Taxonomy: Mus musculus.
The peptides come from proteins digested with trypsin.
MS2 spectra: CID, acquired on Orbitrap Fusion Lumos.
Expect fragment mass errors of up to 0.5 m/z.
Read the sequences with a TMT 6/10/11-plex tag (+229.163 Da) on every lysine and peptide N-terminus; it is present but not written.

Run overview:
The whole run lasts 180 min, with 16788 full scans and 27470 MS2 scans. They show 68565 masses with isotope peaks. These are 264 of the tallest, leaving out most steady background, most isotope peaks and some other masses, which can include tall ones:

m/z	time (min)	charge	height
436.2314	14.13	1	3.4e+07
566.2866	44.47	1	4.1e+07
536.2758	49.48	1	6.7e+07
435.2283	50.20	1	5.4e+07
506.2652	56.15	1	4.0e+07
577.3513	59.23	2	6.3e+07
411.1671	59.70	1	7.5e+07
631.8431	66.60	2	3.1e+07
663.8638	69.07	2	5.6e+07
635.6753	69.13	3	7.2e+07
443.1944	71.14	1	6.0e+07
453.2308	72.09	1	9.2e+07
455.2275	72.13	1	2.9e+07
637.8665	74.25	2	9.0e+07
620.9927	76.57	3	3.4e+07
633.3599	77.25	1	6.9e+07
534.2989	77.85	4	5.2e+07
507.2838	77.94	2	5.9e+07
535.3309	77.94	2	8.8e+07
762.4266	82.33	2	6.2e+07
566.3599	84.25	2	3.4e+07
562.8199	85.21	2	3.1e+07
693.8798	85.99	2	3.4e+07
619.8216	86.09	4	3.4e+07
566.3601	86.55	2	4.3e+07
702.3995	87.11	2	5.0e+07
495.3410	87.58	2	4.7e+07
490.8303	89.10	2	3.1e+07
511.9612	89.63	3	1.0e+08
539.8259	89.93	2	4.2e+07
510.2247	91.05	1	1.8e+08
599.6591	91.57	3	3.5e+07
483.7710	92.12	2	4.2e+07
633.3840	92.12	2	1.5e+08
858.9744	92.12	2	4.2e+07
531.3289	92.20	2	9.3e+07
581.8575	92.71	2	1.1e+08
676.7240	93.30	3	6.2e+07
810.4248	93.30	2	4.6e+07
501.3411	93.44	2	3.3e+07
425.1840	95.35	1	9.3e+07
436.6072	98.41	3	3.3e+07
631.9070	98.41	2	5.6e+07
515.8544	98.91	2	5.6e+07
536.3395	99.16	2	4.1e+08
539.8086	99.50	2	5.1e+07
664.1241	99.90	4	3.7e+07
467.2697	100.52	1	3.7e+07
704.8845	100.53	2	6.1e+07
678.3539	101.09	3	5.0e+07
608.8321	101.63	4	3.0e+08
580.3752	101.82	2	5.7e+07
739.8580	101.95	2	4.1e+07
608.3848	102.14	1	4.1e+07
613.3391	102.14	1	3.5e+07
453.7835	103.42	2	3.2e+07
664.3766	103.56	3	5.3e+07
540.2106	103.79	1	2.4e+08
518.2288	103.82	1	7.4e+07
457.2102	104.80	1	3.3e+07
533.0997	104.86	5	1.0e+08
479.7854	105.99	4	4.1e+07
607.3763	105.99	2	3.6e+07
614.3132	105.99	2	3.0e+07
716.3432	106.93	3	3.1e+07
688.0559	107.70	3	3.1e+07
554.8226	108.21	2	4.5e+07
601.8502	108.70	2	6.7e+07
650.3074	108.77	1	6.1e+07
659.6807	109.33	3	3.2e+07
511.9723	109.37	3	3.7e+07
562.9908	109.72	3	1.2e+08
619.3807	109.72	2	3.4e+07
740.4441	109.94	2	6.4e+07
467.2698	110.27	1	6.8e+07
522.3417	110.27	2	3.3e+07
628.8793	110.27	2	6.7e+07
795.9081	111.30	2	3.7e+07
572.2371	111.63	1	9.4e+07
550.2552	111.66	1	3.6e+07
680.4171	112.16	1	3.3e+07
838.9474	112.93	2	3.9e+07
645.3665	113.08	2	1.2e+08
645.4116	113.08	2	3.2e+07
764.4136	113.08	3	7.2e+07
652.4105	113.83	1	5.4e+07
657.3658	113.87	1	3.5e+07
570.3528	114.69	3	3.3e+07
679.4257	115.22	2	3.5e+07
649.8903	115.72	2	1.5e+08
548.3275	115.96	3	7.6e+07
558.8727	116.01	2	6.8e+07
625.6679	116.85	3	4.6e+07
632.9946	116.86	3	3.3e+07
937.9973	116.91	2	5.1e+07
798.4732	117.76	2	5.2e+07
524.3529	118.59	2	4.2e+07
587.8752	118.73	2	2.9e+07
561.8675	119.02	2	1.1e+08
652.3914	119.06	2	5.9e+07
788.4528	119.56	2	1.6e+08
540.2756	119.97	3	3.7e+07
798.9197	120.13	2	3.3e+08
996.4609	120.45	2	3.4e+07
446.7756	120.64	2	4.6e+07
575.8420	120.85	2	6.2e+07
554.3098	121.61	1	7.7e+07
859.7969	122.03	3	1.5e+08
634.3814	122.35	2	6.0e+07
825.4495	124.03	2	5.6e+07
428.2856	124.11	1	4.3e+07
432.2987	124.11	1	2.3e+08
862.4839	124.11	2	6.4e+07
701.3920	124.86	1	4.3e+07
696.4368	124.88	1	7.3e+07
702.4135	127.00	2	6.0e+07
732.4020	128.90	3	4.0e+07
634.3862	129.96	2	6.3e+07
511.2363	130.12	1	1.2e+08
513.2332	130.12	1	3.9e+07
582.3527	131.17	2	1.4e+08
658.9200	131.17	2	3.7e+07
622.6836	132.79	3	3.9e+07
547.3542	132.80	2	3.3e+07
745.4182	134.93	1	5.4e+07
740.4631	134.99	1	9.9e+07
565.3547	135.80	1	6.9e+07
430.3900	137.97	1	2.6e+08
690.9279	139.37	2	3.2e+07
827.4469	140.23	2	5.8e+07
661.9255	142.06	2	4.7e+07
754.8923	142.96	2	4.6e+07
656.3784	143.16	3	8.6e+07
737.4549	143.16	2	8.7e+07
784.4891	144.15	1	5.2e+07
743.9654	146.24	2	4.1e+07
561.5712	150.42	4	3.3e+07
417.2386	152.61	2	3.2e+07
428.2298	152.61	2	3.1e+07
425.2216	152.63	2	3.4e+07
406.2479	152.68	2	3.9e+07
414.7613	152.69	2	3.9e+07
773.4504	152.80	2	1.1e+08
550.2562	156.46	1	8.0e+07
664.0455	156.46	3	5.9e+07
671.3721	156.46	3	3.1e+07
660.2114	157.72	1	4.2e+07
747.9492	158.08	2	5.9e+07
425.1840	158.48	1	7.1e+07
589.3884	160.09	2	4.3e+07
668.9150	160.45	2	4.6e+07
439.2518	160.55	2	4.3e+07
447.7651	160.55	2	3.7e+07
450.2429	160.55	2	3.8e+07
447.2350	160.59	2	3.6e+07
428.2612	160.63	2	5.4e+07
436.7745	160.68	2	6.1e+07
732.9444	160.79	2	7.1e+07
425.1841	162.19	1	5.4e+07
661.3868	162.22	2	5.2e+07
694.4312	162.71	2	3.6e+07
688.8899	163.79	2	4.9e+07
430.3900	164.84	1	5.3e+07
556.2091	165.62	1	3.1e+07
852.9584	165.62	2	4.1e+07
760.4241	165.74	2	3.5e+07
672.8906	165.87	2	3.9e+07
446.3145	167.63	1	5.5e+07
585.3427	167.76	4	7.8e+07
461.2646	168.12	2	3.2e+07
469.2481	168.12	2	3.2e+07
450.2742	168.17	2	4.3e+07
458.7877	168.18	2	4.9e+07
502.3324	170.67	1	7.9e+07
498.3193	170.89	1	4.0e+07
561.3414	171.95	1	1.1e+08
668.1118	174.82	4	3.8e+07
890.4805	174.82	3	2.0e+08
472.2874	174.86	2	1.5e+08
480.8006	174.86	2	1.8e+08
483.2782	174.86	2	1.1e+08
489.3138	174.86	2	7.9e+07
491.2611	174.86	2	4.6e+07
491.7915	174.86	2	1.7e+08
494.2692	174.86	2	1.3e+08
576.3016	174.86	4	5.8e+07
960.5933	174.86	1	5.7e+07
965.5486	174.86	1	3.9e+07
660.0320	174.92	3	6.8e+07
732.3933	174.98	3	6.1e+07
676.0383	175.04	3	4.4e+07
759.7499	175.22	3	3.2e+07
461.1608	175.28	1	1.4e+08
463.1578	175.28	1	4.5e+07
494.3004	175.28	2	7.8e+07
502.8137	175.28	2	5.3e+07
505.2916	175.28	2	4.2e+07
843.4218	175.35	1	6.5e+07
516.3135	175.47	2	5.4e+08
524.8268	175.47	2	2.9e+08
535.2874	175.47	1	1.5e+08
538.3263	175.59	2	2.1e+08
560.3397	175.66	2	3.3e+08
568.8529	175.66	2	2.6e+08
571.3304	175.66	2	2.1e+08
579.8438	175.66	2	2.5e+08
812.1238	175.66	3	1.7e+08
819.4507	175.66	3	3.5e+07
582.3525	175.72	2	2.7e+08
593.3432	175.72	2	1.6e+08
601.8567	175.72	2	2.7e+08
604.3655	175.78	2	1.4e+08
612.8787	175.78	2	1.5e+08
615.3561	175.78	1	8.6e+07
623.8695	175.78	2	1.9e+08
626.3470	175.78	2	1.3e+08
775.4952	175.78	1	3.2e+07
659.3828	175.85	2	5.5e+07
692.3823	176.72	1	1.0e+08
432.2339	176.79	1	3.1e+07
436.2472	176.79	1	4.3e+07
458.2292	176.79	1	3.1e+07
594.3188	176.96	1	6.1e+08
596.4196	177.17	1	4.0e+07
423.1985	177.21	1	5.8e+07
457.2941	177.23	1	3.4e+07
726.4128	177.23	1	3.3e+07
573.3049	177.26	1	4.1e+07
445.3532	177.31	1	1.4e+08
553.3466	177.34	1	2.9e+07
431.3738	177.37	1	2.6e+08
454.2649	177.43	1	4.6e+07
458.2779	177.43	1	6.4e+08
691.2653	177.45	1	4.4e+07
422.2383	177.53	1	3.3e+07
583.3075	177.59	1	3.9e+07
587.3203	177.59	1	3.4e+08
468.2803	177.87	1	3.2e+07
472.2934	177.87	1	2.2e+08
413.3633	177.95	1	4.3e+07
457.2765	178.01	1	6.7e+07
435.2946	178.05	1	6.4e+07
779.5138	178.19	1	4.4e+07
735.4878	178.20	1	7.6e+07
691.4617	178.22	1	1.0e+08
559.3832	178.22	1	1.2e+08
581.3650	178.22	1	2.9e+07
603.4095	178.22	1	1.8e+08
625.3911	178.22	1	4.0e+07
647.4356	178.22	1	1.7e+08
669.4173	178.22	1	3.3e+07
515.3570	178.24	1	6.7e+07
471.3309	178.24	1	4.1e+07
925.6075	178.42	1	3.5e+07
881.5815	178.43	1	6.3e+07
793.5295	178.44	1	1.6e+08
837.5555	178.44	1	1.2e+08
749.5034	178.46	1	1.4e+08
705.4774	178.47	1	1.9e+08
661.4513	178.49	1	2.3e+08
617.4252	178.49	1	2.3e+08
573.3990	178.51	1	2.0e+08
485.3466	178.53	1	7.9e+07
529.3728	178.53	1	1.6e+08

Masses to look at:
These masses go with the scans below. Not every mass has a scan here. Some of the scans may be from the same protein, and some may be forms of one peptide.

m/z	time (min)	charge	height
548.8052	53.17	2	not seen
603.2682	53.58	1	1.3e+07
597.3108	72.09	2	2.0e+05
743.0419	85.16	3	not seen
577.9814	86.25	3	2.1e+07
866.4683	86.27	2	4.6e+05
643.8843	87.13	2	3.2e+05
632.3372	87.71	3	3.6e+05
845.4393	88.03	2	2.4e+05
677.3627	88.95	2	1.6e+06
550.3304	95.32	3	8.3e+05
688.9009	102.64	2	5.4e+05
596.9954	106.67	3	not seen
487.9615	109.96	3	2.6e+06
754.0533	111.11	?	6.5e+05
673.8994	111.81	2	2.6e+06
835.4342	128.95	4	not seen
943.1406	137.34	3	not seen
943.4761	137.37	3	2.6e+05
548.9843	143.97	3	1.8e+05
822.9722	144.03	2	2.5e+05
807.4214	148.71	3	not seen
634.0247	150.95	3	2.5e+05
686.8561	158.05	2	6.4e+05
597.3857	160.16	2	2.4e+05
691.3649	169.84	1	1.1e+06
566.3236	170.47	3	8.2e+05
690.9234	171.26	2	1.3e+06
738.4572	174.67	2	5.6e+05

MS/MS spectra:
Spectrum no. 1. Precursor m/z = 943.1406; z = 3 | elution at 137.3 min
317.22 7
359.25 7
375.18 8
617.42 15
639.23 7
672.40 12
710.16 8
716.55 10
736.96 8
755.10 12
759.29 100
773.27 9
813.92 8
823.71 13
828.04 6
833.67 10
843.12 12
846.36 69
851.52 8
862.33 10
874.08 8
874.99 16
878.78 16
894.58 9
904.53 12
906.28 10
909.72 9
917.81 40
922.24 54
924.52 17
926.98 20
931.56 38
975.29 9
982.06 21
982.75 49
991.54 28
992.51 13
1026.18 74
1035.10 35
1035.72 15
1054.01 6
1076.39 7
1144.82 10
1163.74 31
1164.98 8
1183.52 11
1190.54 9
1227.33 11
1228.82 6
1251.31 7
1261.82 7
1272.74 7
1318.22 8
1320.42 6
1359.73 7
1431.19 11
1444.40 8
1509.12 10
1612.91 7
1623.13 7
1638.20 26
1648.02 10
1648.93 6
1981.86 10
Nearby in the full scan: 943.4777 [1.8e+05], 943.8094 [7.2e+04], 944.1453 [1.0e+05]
Ions assigned: 375.18 [y3], 759.29 [y7], 846.36 [y8], 975.29 [y9], 1076.39 [y10], 1190.54 [y12], 317.22 [b1], 639.23 [b4], 823.71 [b6], 1035.72 [b8], 1163.74 [b9], 755.10 [b12++], 926.98 [b16++], 1981.86 [b17], 991.54 [b17++], 1035.10 [b18++], 1227.33 [b22++], 904.53 [b7-H2O], 917.81 [b16-H2O++], 982.75 [b17-H2O++], 1026.18 [b18-H2O++], 1261.82 [b23-H2O++], 1318.22 [b24-H2O++], 894.58 [a7]
Candidates:
1. SPPQALVLQSEEEGGTESPGTESLR	near certain, 99%
Protein: Transmembrane protein 79 (Tmem79, Q9D709)

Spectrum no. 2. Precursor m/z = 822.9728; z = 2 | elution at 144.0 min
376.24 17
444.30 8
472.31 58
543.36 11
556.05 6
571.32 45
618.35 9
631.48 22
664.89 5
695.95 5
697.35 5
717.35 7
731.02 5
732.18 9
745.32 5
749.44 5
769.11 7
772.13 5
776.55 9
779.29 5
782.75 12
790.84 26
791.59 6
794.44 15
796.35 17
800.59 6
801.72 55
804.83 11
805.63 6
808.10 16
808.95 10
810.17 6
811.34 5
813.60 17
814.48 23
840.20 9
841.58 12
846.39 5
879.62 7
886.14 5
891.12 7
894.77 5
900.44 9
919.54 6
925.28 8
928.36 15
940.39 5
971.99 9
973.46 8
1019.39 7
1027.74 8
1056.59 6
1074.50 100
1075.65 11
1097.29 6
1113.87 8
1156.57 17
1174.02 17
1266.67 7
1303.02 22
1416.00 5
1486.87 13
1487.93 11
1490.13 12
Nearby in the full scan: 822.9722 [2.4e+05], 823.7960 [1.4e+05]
Ions assigned: 376.24 [y1], 618.35 [y3], 717.35 [y4], 846.39 [y5], 1074.50 [y7], 472.31 [b2], 571.32 [b3], 928.36 [b6], 1056.59 [y7-H2O], 1156.57 [y8-NH3], 444.30 [a2], 543.36 [a3], 900.44 [a6], 1075.65 [y7 iso1]
Candidates:
1. LEVPMEVNQK	near certain, 99%
Protein: Basal cell adhesion molecule (Bcam, Q9R069)

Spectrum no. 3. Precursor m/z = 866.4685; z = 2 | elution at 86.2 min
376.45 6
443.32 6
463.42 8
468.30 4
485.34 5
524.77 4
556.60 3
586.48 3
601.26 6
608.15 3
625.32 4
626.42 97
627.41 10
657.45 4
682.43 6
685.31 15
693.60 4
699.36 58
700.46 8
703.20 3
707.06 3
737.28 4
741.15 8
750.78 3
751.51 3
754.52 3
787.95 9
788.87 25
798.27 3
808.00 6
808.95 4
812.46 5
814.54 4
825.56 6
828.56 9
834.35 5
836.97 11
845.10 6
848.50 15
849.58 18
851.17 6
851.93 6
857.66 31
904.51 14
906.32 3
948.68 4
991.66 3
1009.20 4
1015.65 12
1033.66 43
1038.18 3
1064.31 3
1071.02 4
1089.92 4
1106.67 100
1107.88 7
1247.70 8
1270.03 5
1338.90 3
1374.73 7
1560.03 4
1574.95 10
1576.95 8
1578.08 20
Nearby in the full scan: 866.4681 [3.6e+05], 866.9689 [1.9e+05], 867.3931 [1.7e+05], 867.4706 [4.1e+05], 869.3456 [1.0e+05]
Ions assigned: 376.45 [y1], 463.42 [y2], 626.42 [y3], 904.51 [y5], 1033.66 [y6], 1247.70 [y8], 485.34 [b2], 699.36 [b4], 828.56 [b5], 991.66 [b6], 1106.67 [b7], 1015.65 [y6-H2O], 468.30 [b2-NH3], 682.43 [b4-NH3], 556.60 [a3], 857.66 [precursor-H2O++], 627.41 [y3 iso1], 700.46 [b4 iso1]
Candidates:
1. VRVDEYDYSK	near certain, 99%
Protein: Succinate dehydrogenase [ubiquinone] flavoprotein subunit, mitochondrial (Sdha, Q8K2B3)

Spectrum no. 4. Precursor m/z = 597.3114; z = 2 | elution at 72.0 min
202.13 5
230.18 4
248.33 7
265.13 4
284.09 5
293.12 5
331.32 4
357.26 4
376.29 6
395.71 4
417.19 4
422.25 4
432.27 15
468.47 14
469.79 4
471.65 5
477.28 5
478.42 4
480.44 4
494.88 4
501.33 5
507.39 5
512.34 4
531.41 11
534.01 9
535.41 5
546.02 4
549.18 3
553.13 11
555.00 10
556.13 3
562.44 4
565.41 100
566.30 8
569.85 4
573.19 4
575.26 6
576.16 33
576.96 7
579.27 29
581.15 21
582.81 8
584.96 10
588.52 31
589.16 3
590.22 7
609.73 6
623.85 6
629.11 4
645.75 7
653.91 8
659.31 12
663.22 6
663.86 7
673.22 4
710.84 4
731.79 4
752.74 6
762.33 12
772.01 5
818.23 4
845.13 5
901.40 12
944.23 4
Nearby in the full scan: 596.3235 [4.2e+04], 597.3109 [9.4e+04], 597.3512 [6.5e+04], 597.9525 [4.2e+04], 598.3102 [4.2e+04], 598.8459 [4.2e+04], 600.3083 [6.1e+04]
Ions assigned: none made
Candidates: no peptide assigned

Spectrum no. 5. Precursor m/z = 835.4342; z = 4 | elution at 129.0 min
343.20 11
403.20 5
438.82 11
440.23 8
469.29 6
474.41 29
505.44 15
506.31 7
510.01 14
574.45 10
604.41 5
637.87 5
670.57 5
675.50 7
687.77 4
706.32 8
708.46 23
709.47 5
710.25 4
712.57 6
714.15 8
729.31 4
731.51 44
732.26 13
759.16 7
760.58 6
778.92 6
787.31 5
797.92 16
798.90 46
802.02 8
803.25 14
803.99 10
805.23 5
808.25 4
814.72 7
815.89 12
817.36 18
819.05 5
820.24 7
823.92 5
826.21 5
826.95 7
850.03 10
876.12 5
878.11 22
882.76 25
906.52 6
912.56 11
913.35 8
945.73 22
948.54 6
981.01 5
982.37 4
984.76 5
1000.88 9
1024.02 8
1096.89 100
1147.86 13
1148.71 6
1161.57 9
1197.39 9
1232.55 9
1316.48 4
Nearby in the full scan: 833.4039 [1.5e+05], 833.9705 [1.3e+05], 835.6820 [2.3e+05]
Ions assigned: none made
Candidates: none found

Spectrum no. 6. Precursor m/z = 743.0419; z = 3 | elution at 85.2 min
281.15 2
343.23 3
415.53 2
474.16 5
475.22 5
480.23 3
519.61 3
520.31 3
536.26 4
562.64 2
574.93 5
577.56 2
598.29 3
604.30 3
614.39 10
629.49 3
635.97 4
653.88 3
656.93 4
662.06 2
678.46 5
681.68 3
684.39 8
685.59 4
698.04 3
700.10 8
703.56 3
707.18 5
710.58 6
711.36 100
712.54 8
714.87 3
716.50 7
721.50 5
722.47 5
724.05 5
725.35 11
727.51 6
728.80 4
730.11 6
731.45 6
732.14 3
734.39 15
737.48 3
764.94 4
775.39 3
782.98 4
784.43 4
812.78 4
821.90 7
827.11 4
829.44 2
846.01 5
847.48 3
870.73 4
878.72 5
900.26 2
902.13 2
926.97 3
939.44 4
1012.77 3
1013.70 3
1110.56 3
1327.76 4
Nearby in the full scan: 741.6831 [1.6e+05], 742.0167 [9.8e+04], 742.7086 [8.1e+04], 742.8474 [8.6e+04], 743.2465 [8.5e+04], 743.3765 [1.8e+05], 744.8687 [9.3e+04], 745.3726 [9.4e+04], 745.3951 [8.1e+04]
Ions assigned: none made
Candidates: unassigned

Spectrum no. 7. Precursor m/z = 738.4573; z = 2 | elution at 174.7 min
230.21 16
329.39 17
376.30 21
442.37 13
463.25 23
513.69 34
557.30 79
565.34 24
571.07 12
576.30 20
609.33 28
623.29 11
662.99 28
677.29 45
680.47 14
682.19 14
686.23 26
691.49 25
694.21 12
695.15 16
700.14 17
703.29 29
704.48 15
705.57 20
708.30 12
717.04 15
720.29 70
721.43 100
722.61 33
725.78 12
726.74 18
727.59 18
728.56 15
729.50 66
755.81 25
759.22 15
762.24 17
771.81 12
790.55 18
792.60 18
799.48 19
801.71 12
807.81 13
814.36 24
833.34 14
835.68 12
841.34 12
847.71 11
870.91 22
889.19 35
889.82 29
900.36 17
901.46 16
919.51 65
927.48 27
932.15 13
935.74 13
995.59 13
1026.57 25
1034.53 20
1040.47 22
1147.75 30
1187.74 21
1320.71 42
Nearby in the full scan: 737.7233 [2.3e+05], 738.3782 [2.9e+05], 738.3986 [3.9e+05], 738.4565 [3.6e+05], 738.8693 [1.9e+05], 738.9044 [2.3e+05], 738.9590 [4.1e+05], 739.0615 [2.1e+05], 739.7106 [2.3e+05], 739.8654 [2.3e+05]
Ions assigned: 376.30 [y1], 463.25 [y2], 576.30 [y3], 677.29 [y4], 790.55 [y5], 919.51 [y6], 1034.53 [y7], 1147.75 [y8], 329.39 [b1], 442.37 [b2], 557.30 [b3], 686.23 [b4], 799.48 [b5], 900.36 [b6], 995.59 [b7-H2O], 729.50 [precursor-H2O++]
Candidates:
1. VLDELTLSK	near certain, 99%
Protein: Keratin, type I cytoskeletal 10 (Krt10, P02535) (or a close relative), a common contaminant

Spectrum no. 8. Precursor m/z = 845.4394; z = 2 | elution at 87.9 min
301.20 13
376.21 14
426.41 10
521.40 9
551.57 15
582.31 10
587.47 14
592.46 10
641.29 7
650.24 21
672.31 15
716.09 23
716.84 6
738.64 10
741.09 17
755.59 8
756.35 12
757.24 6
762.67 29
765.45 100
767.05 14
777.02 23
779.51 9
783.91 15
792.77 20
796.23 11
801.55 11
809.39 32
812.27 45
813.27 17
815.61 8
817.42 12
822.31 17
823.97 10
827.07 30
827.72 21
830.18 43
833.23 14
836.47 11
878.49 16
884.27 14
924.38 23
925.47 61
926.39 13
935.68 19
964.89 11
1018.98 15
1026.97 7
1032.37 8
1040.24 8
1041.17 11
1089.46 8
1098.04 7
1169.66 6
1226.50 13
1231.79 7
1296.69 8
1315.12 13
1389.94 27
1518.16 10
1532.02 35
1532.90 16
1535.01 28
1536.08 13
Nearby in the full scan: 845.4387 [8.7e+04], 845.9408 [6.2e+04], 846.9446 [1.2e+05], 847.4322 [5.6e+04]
Ions assigned: 376.21 [y1], 592.46 [y3], 755.59 [y4], 812.27 [y5], 925.47 [y6], 1169.66 [y8], 1226.50 [y9], 1389.94 [y10], 301.20 [b1], 521.40 [b3], 650.24 [b4], 765.45 [b5], 878.49 [b6], 935.68 [b7], 1296.69 [b10-H2O], 836.47 [precursor-H2O++], 813.27 [y5 iso1], 926.39 [y6 iso1]
Candidates:
1. AYGEN(deam)IGYSEK	near certain, 99%
Protein: Sodium/potassium-transporting ATPase subunit beta-1 (Atp1b1, P14094)

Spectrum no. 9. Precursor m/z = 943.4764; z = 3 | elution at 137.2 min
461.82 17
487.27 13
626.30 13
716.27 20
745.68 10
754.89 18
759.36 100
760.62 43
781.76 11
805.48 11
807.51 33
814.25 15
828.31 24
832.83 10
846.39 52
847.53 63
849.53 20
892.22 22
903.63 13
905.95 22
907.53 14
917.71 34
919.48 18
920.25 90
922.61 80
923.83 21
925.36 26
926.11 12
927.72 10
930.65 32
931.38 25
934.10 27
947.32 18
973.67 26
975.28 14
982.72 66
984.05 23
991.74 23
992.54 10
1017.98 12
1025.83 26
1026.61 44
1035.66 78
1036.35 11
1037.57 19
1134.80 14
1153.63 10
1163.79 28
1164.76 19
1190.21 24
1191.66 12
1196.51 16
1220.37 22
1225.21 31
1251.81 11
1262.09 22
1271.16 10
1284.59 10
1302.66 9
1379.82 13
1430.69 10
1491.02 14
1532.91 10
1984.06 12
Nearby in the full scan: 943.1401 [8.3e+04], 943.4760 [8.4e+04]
Ions assigned: 759.36 [y7], 846.39 [y8], 832.83 [y16++], 922.61 [b7], 461.82 [b7++], 1035.66 [b8], 1163.79 [b9], 1379.82 [b11], 754.89 [b12++], 991.74 [b17++], 487.27 [y4-NH3], 805.48 [b6-H2O], 982.72 [b17-H2O++], 1153.63 [b21-H2O++], 1164.76 [b9 iso1]
Candidates:
1. SPPQALVLQSEEEGGTESPGTESLR isolated at M+1	very likely, 90%
Protein: Transmembrane protein 79 (Tmem79, Q9D709)

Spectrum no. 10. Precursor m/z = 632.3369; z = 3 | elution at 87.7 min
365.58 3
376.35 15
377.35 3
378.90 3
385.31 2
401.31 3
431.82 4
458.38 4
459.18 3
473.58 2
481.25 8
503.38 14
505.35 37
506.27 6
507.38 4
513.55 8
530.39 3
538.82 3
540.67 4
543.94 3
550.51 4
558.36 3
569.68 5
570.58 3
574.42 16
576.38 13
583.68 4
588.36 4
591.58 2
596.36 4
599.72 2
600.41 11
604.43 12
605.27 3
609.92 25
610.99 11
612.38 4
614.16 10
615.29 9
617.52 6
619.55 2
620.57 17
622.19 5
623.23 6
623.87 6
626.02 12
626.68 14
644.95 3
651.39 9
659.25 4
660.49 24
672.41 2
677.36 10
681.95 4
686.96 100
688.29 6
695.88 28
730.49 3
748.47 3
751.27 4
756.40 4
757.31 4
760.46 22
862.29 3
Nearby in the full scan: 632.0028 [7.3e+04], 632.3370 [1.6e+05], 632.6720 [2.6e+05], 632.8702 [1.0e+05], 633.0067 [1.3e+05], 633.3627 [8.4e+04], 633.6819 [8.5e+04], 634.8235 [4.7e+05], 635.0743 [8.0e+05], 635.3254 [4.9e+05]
Ions assigned: 376.35 [y1], 505.35 [y2], 576.38 [y3], 677.36 [y4], 748.47 [y5], 574.42 [b9++], 609.92 [b10++], 695.88 [b12++], 651.39 [b11-H2O++], 686.96 [b12-H2O++], 660.49 [b11++ or y4-NH3], 626.68 [precursor-H2O+++], 377.35 [y1 iso1], 506.27 [y2 iso1]
Candidates:
1. ETTTEAVDAATAEK	near certain, 99%
Protein: Immunoglobulin G-binding protein G (spg, P06654, Streptococcus sp.), a common contaminant

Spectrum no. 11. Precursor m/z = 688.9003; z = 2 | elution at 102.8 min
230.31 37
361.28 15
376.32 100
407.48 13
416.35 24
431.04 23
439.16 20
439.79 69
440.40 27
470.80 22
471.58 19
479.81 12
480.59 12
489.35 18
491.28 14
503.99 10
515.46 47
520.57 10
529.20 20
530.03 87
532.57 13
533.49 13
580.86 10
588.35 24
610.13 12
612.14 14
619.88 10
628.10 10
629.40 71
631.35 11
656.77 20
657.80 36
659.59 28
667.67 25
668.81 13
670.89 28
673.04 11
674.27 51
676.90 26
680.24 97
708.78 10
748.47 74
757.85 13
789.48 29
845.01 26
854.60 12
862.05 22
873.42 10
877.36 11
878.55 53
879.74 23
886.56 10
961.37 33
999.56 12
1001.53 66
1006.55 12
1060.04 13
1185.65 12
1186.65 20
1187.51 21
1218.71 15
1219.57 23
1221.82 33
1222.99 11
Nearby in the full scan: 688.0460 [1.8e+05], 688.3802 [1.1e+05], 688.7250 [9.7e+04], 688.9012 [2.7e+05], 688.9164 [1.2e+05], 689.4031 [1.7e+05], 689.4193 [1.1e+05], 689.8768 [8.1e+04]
Ions assigned: 376.32 [y1], 491.28 [y2], 789.48 [y5], 361.28 [b1], 489.35 [b2], 588.35 [b3], 886.56 [b6], 1001.53 [b7], 999.56 [y7-NH3], 631.35 [a4], 680.24 [precursor-H2O++]
Candidates:
1. MQVANIDK	near certain, 98%
Protein: Mitochondrial inner membrane m-AAA protease component paraplegin (Spg7, Q3ULF4)

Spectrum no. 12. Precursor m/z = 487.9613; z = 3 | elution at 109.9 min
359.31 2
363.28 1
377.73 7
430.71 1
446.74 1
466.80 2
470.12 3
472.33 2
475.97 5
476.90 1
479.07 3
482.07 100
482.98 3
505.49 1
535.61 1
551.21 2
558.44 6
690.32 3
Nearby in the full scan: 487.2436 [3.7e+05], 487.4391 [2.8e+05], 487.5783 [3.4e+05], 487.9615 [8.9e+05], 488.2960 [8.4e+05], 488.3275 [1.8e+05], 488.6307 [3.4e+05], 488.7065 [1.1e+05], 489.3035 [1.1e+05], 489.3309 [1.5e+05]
Ions assigned: 690.32 [b4], 359.31 [y1-NH3], 377.73 [y5-H2O++], 482.07 [precursor-H2O+++]
Candidates:
1. LEAFAVPEK	very likely, 90%
Protein: E3 ubiquitin-protein ligase MSL2 (Msl2, Q69ZF8)

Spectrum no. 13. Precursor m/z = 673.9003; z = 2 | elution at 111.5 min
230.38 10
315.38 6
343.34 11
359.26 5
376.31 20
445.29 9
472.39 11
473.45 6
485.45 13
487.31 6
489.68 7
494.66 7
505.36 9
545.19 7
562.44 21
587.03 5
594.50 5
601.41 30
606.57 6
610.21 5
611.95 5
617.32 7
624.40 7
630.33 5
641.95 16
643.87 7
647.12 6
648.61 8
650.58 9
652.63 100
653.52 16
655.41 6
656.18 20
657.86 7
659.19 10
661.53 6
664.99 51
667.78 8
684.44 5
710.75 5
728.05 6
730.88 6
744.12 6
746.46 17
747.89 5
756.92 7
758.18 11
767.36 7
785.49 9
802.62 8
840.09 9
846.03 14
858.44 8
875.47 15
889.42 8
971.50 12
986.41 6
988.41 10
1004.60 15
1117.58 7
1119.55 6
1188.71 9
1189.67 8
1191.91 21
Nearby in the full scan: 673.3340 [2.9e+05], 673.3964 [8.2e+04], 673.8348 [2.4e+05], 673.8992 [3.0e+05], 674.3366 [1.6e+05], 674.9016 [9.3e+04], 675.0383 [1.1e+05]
Ions assigned: none made
Candidates: unassigned

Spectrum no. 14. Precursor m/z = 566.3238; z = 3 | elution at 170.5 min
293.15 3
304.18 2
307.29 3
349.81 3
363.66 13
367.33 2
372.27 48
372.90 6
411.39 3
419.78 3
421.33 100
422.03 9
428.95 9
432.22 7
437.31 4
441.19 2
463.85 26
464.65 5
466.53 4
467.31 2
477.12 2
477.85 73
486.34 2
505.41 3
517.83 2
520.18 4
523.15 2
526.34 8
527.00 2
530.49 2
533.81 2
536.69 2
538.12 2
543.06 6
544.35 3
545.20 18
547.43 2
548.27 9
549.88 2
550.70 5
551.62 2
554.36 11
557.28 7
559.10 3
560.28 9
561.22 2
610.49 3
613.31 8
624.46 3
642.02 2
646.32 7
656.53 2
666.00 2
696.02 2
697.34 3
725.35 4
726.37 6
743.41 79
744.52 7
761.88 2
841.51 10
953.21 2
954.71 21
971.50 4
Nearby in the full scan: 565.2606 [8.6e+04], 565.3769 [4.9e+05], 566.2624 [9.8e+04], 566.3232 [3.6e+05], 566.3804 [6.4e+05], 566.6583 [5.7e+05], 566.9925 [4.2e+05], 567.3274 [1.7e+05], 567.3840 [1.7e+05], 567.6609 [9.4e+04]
Ions assigned: 304.18 [y2], 432.22 [y3], 545.20 [y4], 646.32 [y5], 743.41 [y6], 372.27 [y6++], 428.95 [y7++], 971.50 [y8], 486.34 [y8++], 367.33 [b1], 613.31 [b3], 841.51 [b5], 421.33 [b5++], 477.85 [b6++], 526.34 [b7++], 725.35 [y6-H2O], 560.28 [precursor-H2O+++], 744.52 [y6 iso1]
Candidates:
1. HVFIDLPTLQER	near certain, 99%
Protein: Mitochondrial inner membrane m-AAA protease component paraplegin (Spg7, Q3ULF4)

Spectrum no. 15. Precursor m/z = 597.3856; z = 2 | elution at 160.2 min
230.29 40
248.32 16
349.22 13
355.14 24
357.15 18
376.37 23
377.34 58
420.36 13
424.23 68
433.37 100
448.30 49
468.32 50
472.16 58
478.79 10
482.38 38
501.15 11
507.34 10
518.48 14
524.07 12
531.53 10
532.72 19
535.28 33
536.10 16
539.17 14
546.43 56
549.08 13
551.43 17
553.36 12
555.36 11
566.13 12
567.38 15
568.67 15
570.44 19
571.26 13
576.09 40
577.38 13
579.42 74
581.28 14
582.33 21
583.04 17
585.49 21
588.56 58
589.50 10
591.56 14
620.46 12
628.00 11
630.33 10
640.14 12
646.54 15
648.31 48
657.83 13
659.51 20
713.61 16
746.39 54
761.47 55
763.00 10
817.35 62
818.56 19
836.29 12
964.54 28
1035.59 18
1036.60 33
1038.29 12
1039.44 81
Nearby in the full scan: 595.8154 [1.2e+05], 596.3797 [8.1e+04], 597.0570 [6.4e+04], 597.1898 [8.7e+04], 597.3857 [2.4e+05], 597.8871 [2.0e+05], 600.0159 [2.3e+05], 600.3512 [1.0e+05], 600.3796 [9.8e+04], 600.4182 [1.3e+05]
Ions assigned: 376.37 [y1], 433.37 [y2], 546.43 [y3], 659.51 [y4], 746.39 [y5], 817.35 [y6], 377.34 [b1], 448.30 [b2], 535.28 [b3], 648.31 [b4], 761.47 [b5], 630.33 [b4-H2O], 349.22 [a1], 420.36 [a2], 507.34 [a3], 588.56 [precursor-H2O++]
Candidates:
1. FASLIGK	near certain, 99%

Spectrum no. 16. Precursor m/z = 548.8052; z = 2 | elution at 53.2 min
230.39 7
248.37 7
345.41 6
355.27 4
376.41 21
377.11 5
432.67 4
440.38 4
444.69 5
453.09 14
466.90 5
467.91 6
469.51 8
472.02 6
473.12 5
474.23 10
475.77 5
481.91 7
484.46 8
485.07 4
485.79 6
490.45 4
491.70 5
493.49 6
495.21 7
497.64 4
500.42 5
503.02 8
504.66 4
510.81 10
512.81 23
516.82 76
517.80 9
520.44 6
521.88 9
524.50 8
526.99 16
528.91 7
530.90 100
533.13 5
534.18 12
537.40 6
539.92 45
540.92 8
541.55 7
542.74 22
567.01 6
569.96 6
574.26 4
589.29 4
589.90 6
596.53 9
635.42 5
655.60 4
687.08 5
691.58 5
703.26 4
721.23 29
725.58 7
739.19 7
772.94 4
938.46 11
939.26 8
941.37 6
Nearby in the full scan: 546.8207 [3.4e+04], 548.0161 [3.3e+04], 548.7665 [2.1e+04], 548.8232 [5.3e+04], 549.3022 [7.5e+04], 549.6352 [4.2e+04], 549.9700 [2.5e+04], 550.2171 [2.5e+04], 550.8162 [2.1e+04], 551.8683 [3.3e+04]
Ions assigned: none made
Candidates: none found

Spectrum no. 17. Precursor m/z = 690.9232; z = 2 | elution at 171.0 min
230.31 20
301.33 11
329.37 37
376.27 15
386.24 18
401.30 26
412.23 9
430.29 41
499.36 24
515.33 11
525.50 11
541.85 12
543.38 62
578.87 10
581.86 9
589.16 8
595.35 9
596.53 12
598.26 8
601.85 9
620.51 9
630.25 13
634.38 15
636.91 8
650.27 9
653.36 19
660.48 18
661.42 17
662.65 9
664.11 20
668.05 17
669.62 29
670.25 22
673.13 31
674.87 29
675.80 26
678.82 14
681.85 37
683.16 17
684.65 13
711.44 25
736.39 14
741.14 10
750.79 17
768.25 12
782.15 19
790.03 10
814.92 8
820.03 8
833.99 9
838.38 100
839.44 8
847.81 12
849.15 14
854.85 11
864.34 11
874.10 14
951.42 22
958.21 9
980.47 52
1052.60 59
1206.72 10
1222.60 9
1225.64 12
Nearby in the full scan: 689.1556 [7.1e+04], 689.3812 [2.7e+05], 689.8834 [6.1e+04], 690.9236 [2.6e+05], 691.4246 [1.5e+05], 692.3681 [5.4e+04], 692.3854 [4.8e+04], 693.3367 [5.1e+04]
Ions assigned: 401.30 [y3], 670.25 [y6], 838.38 [y8], 951.42 [y9], 1052.60 [y10], 329.37 [b1], 430.29 [b2], 543.38 [b3], 711.44 [b5], 980.47 [b8], 1206.72 [b10], 499.36 [y4-NH3], 595.35 [y5-H2O], 653.36 [y6-NH3], 412.23 [b2-H2O], 301.33 [a1], 515.33 [a3], 681.85 [precursor-H2O++], 839.44 [y8 iso1]
Candidates:
1. VTLPAGPDILR	near certain, 99%
Protein: Protein MAL2 (Mal2, Q8BI08)

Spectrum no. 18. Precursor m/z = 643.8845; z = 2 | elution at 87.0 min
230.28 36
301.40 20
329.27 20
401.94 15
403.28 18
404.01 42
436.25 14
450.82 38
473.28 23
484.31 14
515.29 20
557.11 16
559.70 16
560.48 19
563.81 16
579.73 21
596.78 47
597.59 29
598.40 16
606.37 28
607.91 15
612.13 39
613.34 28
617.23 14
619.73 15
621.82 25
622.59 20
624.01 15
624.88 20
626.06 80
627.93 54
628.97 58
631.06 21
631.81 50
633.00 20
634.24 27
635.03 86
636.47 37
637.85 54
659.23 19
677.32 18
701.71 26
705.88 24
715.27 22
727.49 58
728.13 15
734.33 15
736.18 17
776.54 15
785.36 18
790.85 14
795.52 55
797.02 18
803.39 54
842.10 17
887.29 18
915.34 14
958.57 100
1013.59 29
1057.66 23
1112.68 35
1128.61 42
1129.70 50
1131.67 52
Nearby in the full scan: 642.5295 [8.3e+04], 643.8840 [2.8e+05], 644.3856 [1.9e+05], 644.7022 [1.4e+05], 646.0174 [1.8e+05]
Ions assigned: 484.31 [y4], 727.49 [y7], 958.57 [y10], 329.27 [b1], 473.28 [b3], 560.48 [b4], 803.39 [b7], 1013.59 [b9], 1112.68 [b10], 785.36 [b7-H2O], 635.03 [precursor-H2O++]
Candidates:
1. VGSSVGSPIVR	near certain, 99%
Protein: Transmembrane protein 79 (Tmem79, Q9D709)

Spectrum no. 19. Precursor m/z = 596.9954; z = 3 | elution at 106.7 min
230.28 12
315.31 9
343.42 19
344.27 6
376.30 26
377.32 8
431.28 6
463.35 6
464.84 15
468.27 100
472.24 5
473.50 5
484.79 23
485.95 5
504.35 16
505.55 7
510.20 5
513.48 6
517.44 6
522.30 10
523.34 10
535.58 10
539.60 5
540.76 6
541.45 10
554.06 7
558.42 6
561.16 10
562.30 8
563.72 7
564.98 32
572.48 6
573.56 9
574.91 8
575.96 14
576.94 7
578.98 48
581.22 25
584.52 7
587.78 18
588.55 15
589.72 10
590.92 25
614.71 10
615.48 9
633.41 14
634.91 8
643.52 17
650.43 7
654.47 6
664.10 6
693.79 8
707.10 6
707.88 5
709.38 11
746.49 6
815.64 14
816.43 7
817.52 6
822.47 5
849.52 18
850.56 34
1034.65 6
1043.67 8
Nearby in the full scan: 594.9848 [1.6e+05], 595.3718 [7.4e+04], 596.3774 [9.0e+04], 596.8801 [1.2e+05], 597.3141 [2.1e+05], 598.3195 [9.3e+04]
Ions assigned: 376.30 [y1], 504.35 [y2], 633.41 [y3], 746.49 [y4], 431.28 [y5++], 464.84 [b7++], 1043.67 [b8], 522.30 [b8++], 578.98 [b9++], 643.52 [b10++], 654.47 [b4-H2O], 377.32 [y1 iso1], 505.55 [y2 iso1]
Candidates:
1. ALEEANADLEQK	very likely, 90%

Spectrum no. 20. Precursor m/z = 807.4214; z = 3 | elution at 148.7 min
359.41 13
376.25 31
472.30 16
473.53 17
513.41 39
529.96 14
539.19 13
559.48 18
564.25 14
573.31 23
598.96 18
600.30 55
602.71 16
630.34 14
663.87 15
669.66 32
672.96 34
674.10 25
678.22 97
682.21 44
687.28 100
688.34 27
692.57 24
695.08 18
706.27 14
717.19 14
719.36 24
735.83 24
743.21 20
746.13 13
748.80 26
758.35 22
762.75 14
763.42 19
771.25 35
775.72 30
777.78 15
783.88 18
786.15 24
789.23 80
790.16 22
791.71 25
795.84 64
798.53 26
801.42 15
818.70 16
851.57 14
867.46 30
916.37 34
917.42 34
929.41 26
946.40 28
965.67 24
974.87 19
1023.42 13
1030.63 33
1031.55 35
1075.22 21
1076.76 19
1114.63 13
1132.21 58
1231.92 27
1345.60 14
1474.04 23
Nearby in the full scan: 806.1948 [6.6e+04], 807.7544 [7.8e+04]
Ions assigned: 376.25 [y1], 513.41 [y2], 600.30 [y3], 687.28 [y4], 946.40 [y6], 1075.22 [y7], 974.87 [y15++], 472.30 [b2], 573.31 [b3], 916.37 [b6], 1345.60 [b10], 867.46 [b13++], 929.41 [y6-NH3], 1031.55 [b7 or y16++], 688.34 [y4 iso1]
Candidates:
1. ELTTEIDSNIEQMSSHK	very likely, 90%
Protein: Keratin, type I cytoskeletal 10 (Krt10, P02535) (or a close relative), a common contaminant

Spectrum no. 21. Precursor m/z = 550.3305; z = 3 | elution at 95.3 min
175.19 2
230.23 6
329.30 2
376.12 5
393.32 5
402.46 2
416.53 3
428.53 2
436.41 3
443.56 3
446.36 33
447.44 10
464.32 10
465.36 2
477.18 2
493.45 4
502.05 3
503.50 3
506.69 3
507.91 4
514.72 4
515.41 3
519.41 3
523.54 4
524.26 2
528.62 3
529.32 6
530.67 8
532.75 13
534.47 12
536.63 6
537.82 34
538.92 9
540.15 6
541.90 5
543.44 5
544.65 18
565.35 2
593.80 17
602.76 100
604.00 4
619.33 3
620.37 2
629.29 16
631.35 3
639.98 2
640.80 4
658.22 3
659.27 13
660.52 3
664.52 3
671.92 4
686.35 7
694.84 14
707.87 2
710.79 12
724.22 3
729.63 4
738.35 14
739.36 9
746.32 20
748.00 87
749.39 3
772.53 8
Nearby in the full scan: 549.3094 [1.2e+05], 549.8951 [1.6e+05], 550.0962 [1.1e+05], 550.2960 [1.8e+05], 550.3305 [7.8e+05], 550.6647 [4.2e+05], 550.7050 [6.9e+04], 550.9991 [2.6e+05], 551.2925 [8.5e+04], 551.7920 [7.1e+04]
Ions assigned: 175.19 [y1], 446.36 [y4], 629.29 [y10++], 393.32 [b1], 464.32 [b2], 660.52 [b4], 602.76 [b7++], 659.27 [b8++], 694.84 [b9++], 738.35 [b10++], 447.44 [y4 iso1], 465.36 [b2 iso1]
Candidates:
1. YAPVAKDLASR	near certain, 98%
Protein: Succinate dehydrogenase [ubiquinone] flavoprotein subunit, mitochondrial (Sdha, Q8K2B3)

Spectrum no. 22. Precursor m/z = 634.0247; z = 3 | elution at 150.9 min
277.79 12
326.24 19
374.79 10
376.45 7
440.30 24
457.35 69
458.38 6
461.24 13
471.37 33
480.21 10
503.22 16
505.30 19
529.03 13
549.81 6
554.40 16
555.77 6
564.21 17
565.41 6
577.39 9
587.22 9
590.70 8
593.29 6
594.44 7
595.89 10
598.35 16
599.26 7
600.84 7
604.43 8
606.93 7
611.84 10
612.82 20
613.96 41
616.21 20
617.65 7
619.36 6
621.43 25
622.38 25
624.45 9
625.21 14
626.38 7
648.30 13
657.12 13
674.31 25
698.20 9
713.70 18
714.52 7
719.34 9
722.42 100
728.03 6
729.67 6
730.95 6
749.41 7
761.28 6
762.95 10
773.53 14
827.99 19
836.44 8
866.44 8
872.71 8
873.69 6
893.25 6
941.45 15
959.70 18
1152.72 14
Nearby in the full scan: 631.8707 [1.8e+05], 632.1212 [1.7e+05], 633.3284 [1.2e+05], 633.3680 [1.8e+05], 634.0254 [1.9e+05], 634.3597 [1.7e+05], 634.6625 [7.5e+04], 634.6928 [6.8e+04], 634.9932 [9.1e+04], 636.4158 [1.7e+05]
Ions assigned: 440.30 [y4], 587.22 [y5], 674.31 [y6], 773.53 [y7], 941.45 [y9], 471.37 [y9++], 1152.72 [y11], 722.42 [y14++], 457.35 [b3], 554.40 [b4], 959.70 [b8], 480.21 [b8++], 613.96 [b11++], 730.95 [b13++], 326.24 [y3-NH3 or b5++], 458.38 [b3 iso1]
Candidates:
1. GAVPPPPNPAVSFPAPR	near certain, 99%
Protein: Protein MAL2 (Mal2, Q8BI08)

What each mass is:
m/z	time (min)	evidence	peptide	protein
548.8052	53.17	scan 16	no label	-
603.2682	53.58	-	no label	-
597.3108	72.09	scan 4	no label	-
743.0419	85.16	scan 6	no label	-
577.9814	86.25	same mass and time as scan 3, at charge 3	VRVDEYDYSK	Sdha
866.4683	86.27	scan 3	VRVDEYDYSK	Sdha
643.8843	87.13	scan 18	VGSSVGSPIVR	Tmem79
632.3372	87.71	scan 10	ETTTEAVDAATAEK	spg of Streptococcus sp., a contaminant
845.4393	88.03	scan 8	AYGEN(deam)IGYSEK	Atp1b1
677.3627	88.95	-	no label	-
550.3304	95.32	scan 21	YAPVAKDLASR	Sdha
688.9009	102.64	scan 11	MQVANIDK	Spg7
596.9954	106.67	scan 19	ALEEANADLEQK	-
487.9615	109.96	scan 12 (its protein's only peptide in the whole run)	LEAFAVPEK	Msl2 (rests on one peptide)
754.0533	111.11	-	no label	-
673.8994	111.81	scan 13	no label	-
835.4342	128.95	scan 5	no label	-
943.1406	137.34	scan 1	SPPQALVLQSEEEGGTESPGTESLR	Tmem79
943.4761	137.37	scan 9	SPPQALVLQSEEEGGTESPGTESLR isolated at M+1	Tmem79
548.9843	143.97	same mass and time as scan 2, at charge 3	LEVPMEVNQK	Bcam
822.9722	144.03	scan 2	LEVPMEVNQK	Bcam
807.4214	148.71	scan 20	ELTTEIDSNIEQMSSHK	Krt10 (or a close relative), a contaminant
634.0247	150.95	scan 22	GAVPPPPNPAVSFPAPR	Mal2
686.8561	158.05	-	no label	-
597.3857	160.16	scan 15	FASLIGK	-
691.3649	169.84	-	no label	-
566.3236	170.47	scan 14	HVFIDLPTLQER	Spg7
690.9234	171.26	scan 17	VTLPAGPDILR	Mal2
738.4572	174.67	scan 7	VLDELTLSK	Krt10 (or a close relative), a contaminant

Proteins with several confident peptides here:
- Scans 1, 9 and 18: 2 peptides of Transmembrane protein 79 (Tmem79, Q9D709). These scans cover residues 21-56 of its 391 residues.
- Scans 3 and 21: 2 peptides of Succinate dehydrogenase [ubiquinone] flavoprotein subunit, mitochondrial (Sdha, Q8K2B3). These scans cover residues 330-340 and 599-608 of its 664 residues.
- Scans 7 and 20: 2 peptides of Keratin, type I cytoskeletal 10 (Krt10, P02535), a common contaminant. These scans cover residues 256-264 and 344-360 of its 570 residues.
- Scans 11 and 14: 2 peptides of Mitochondrial inner membrane m-AAA protease component paraplegin (Spg7, Q3ULF4). These scans cover residues 214-221 and 474-485 of its 781 residues.
- Scans 17 and 22: 2 peptides of Protein MAL2 (Mal2, Q8BI08). These scans cover residues 5-32 of its 175 residues.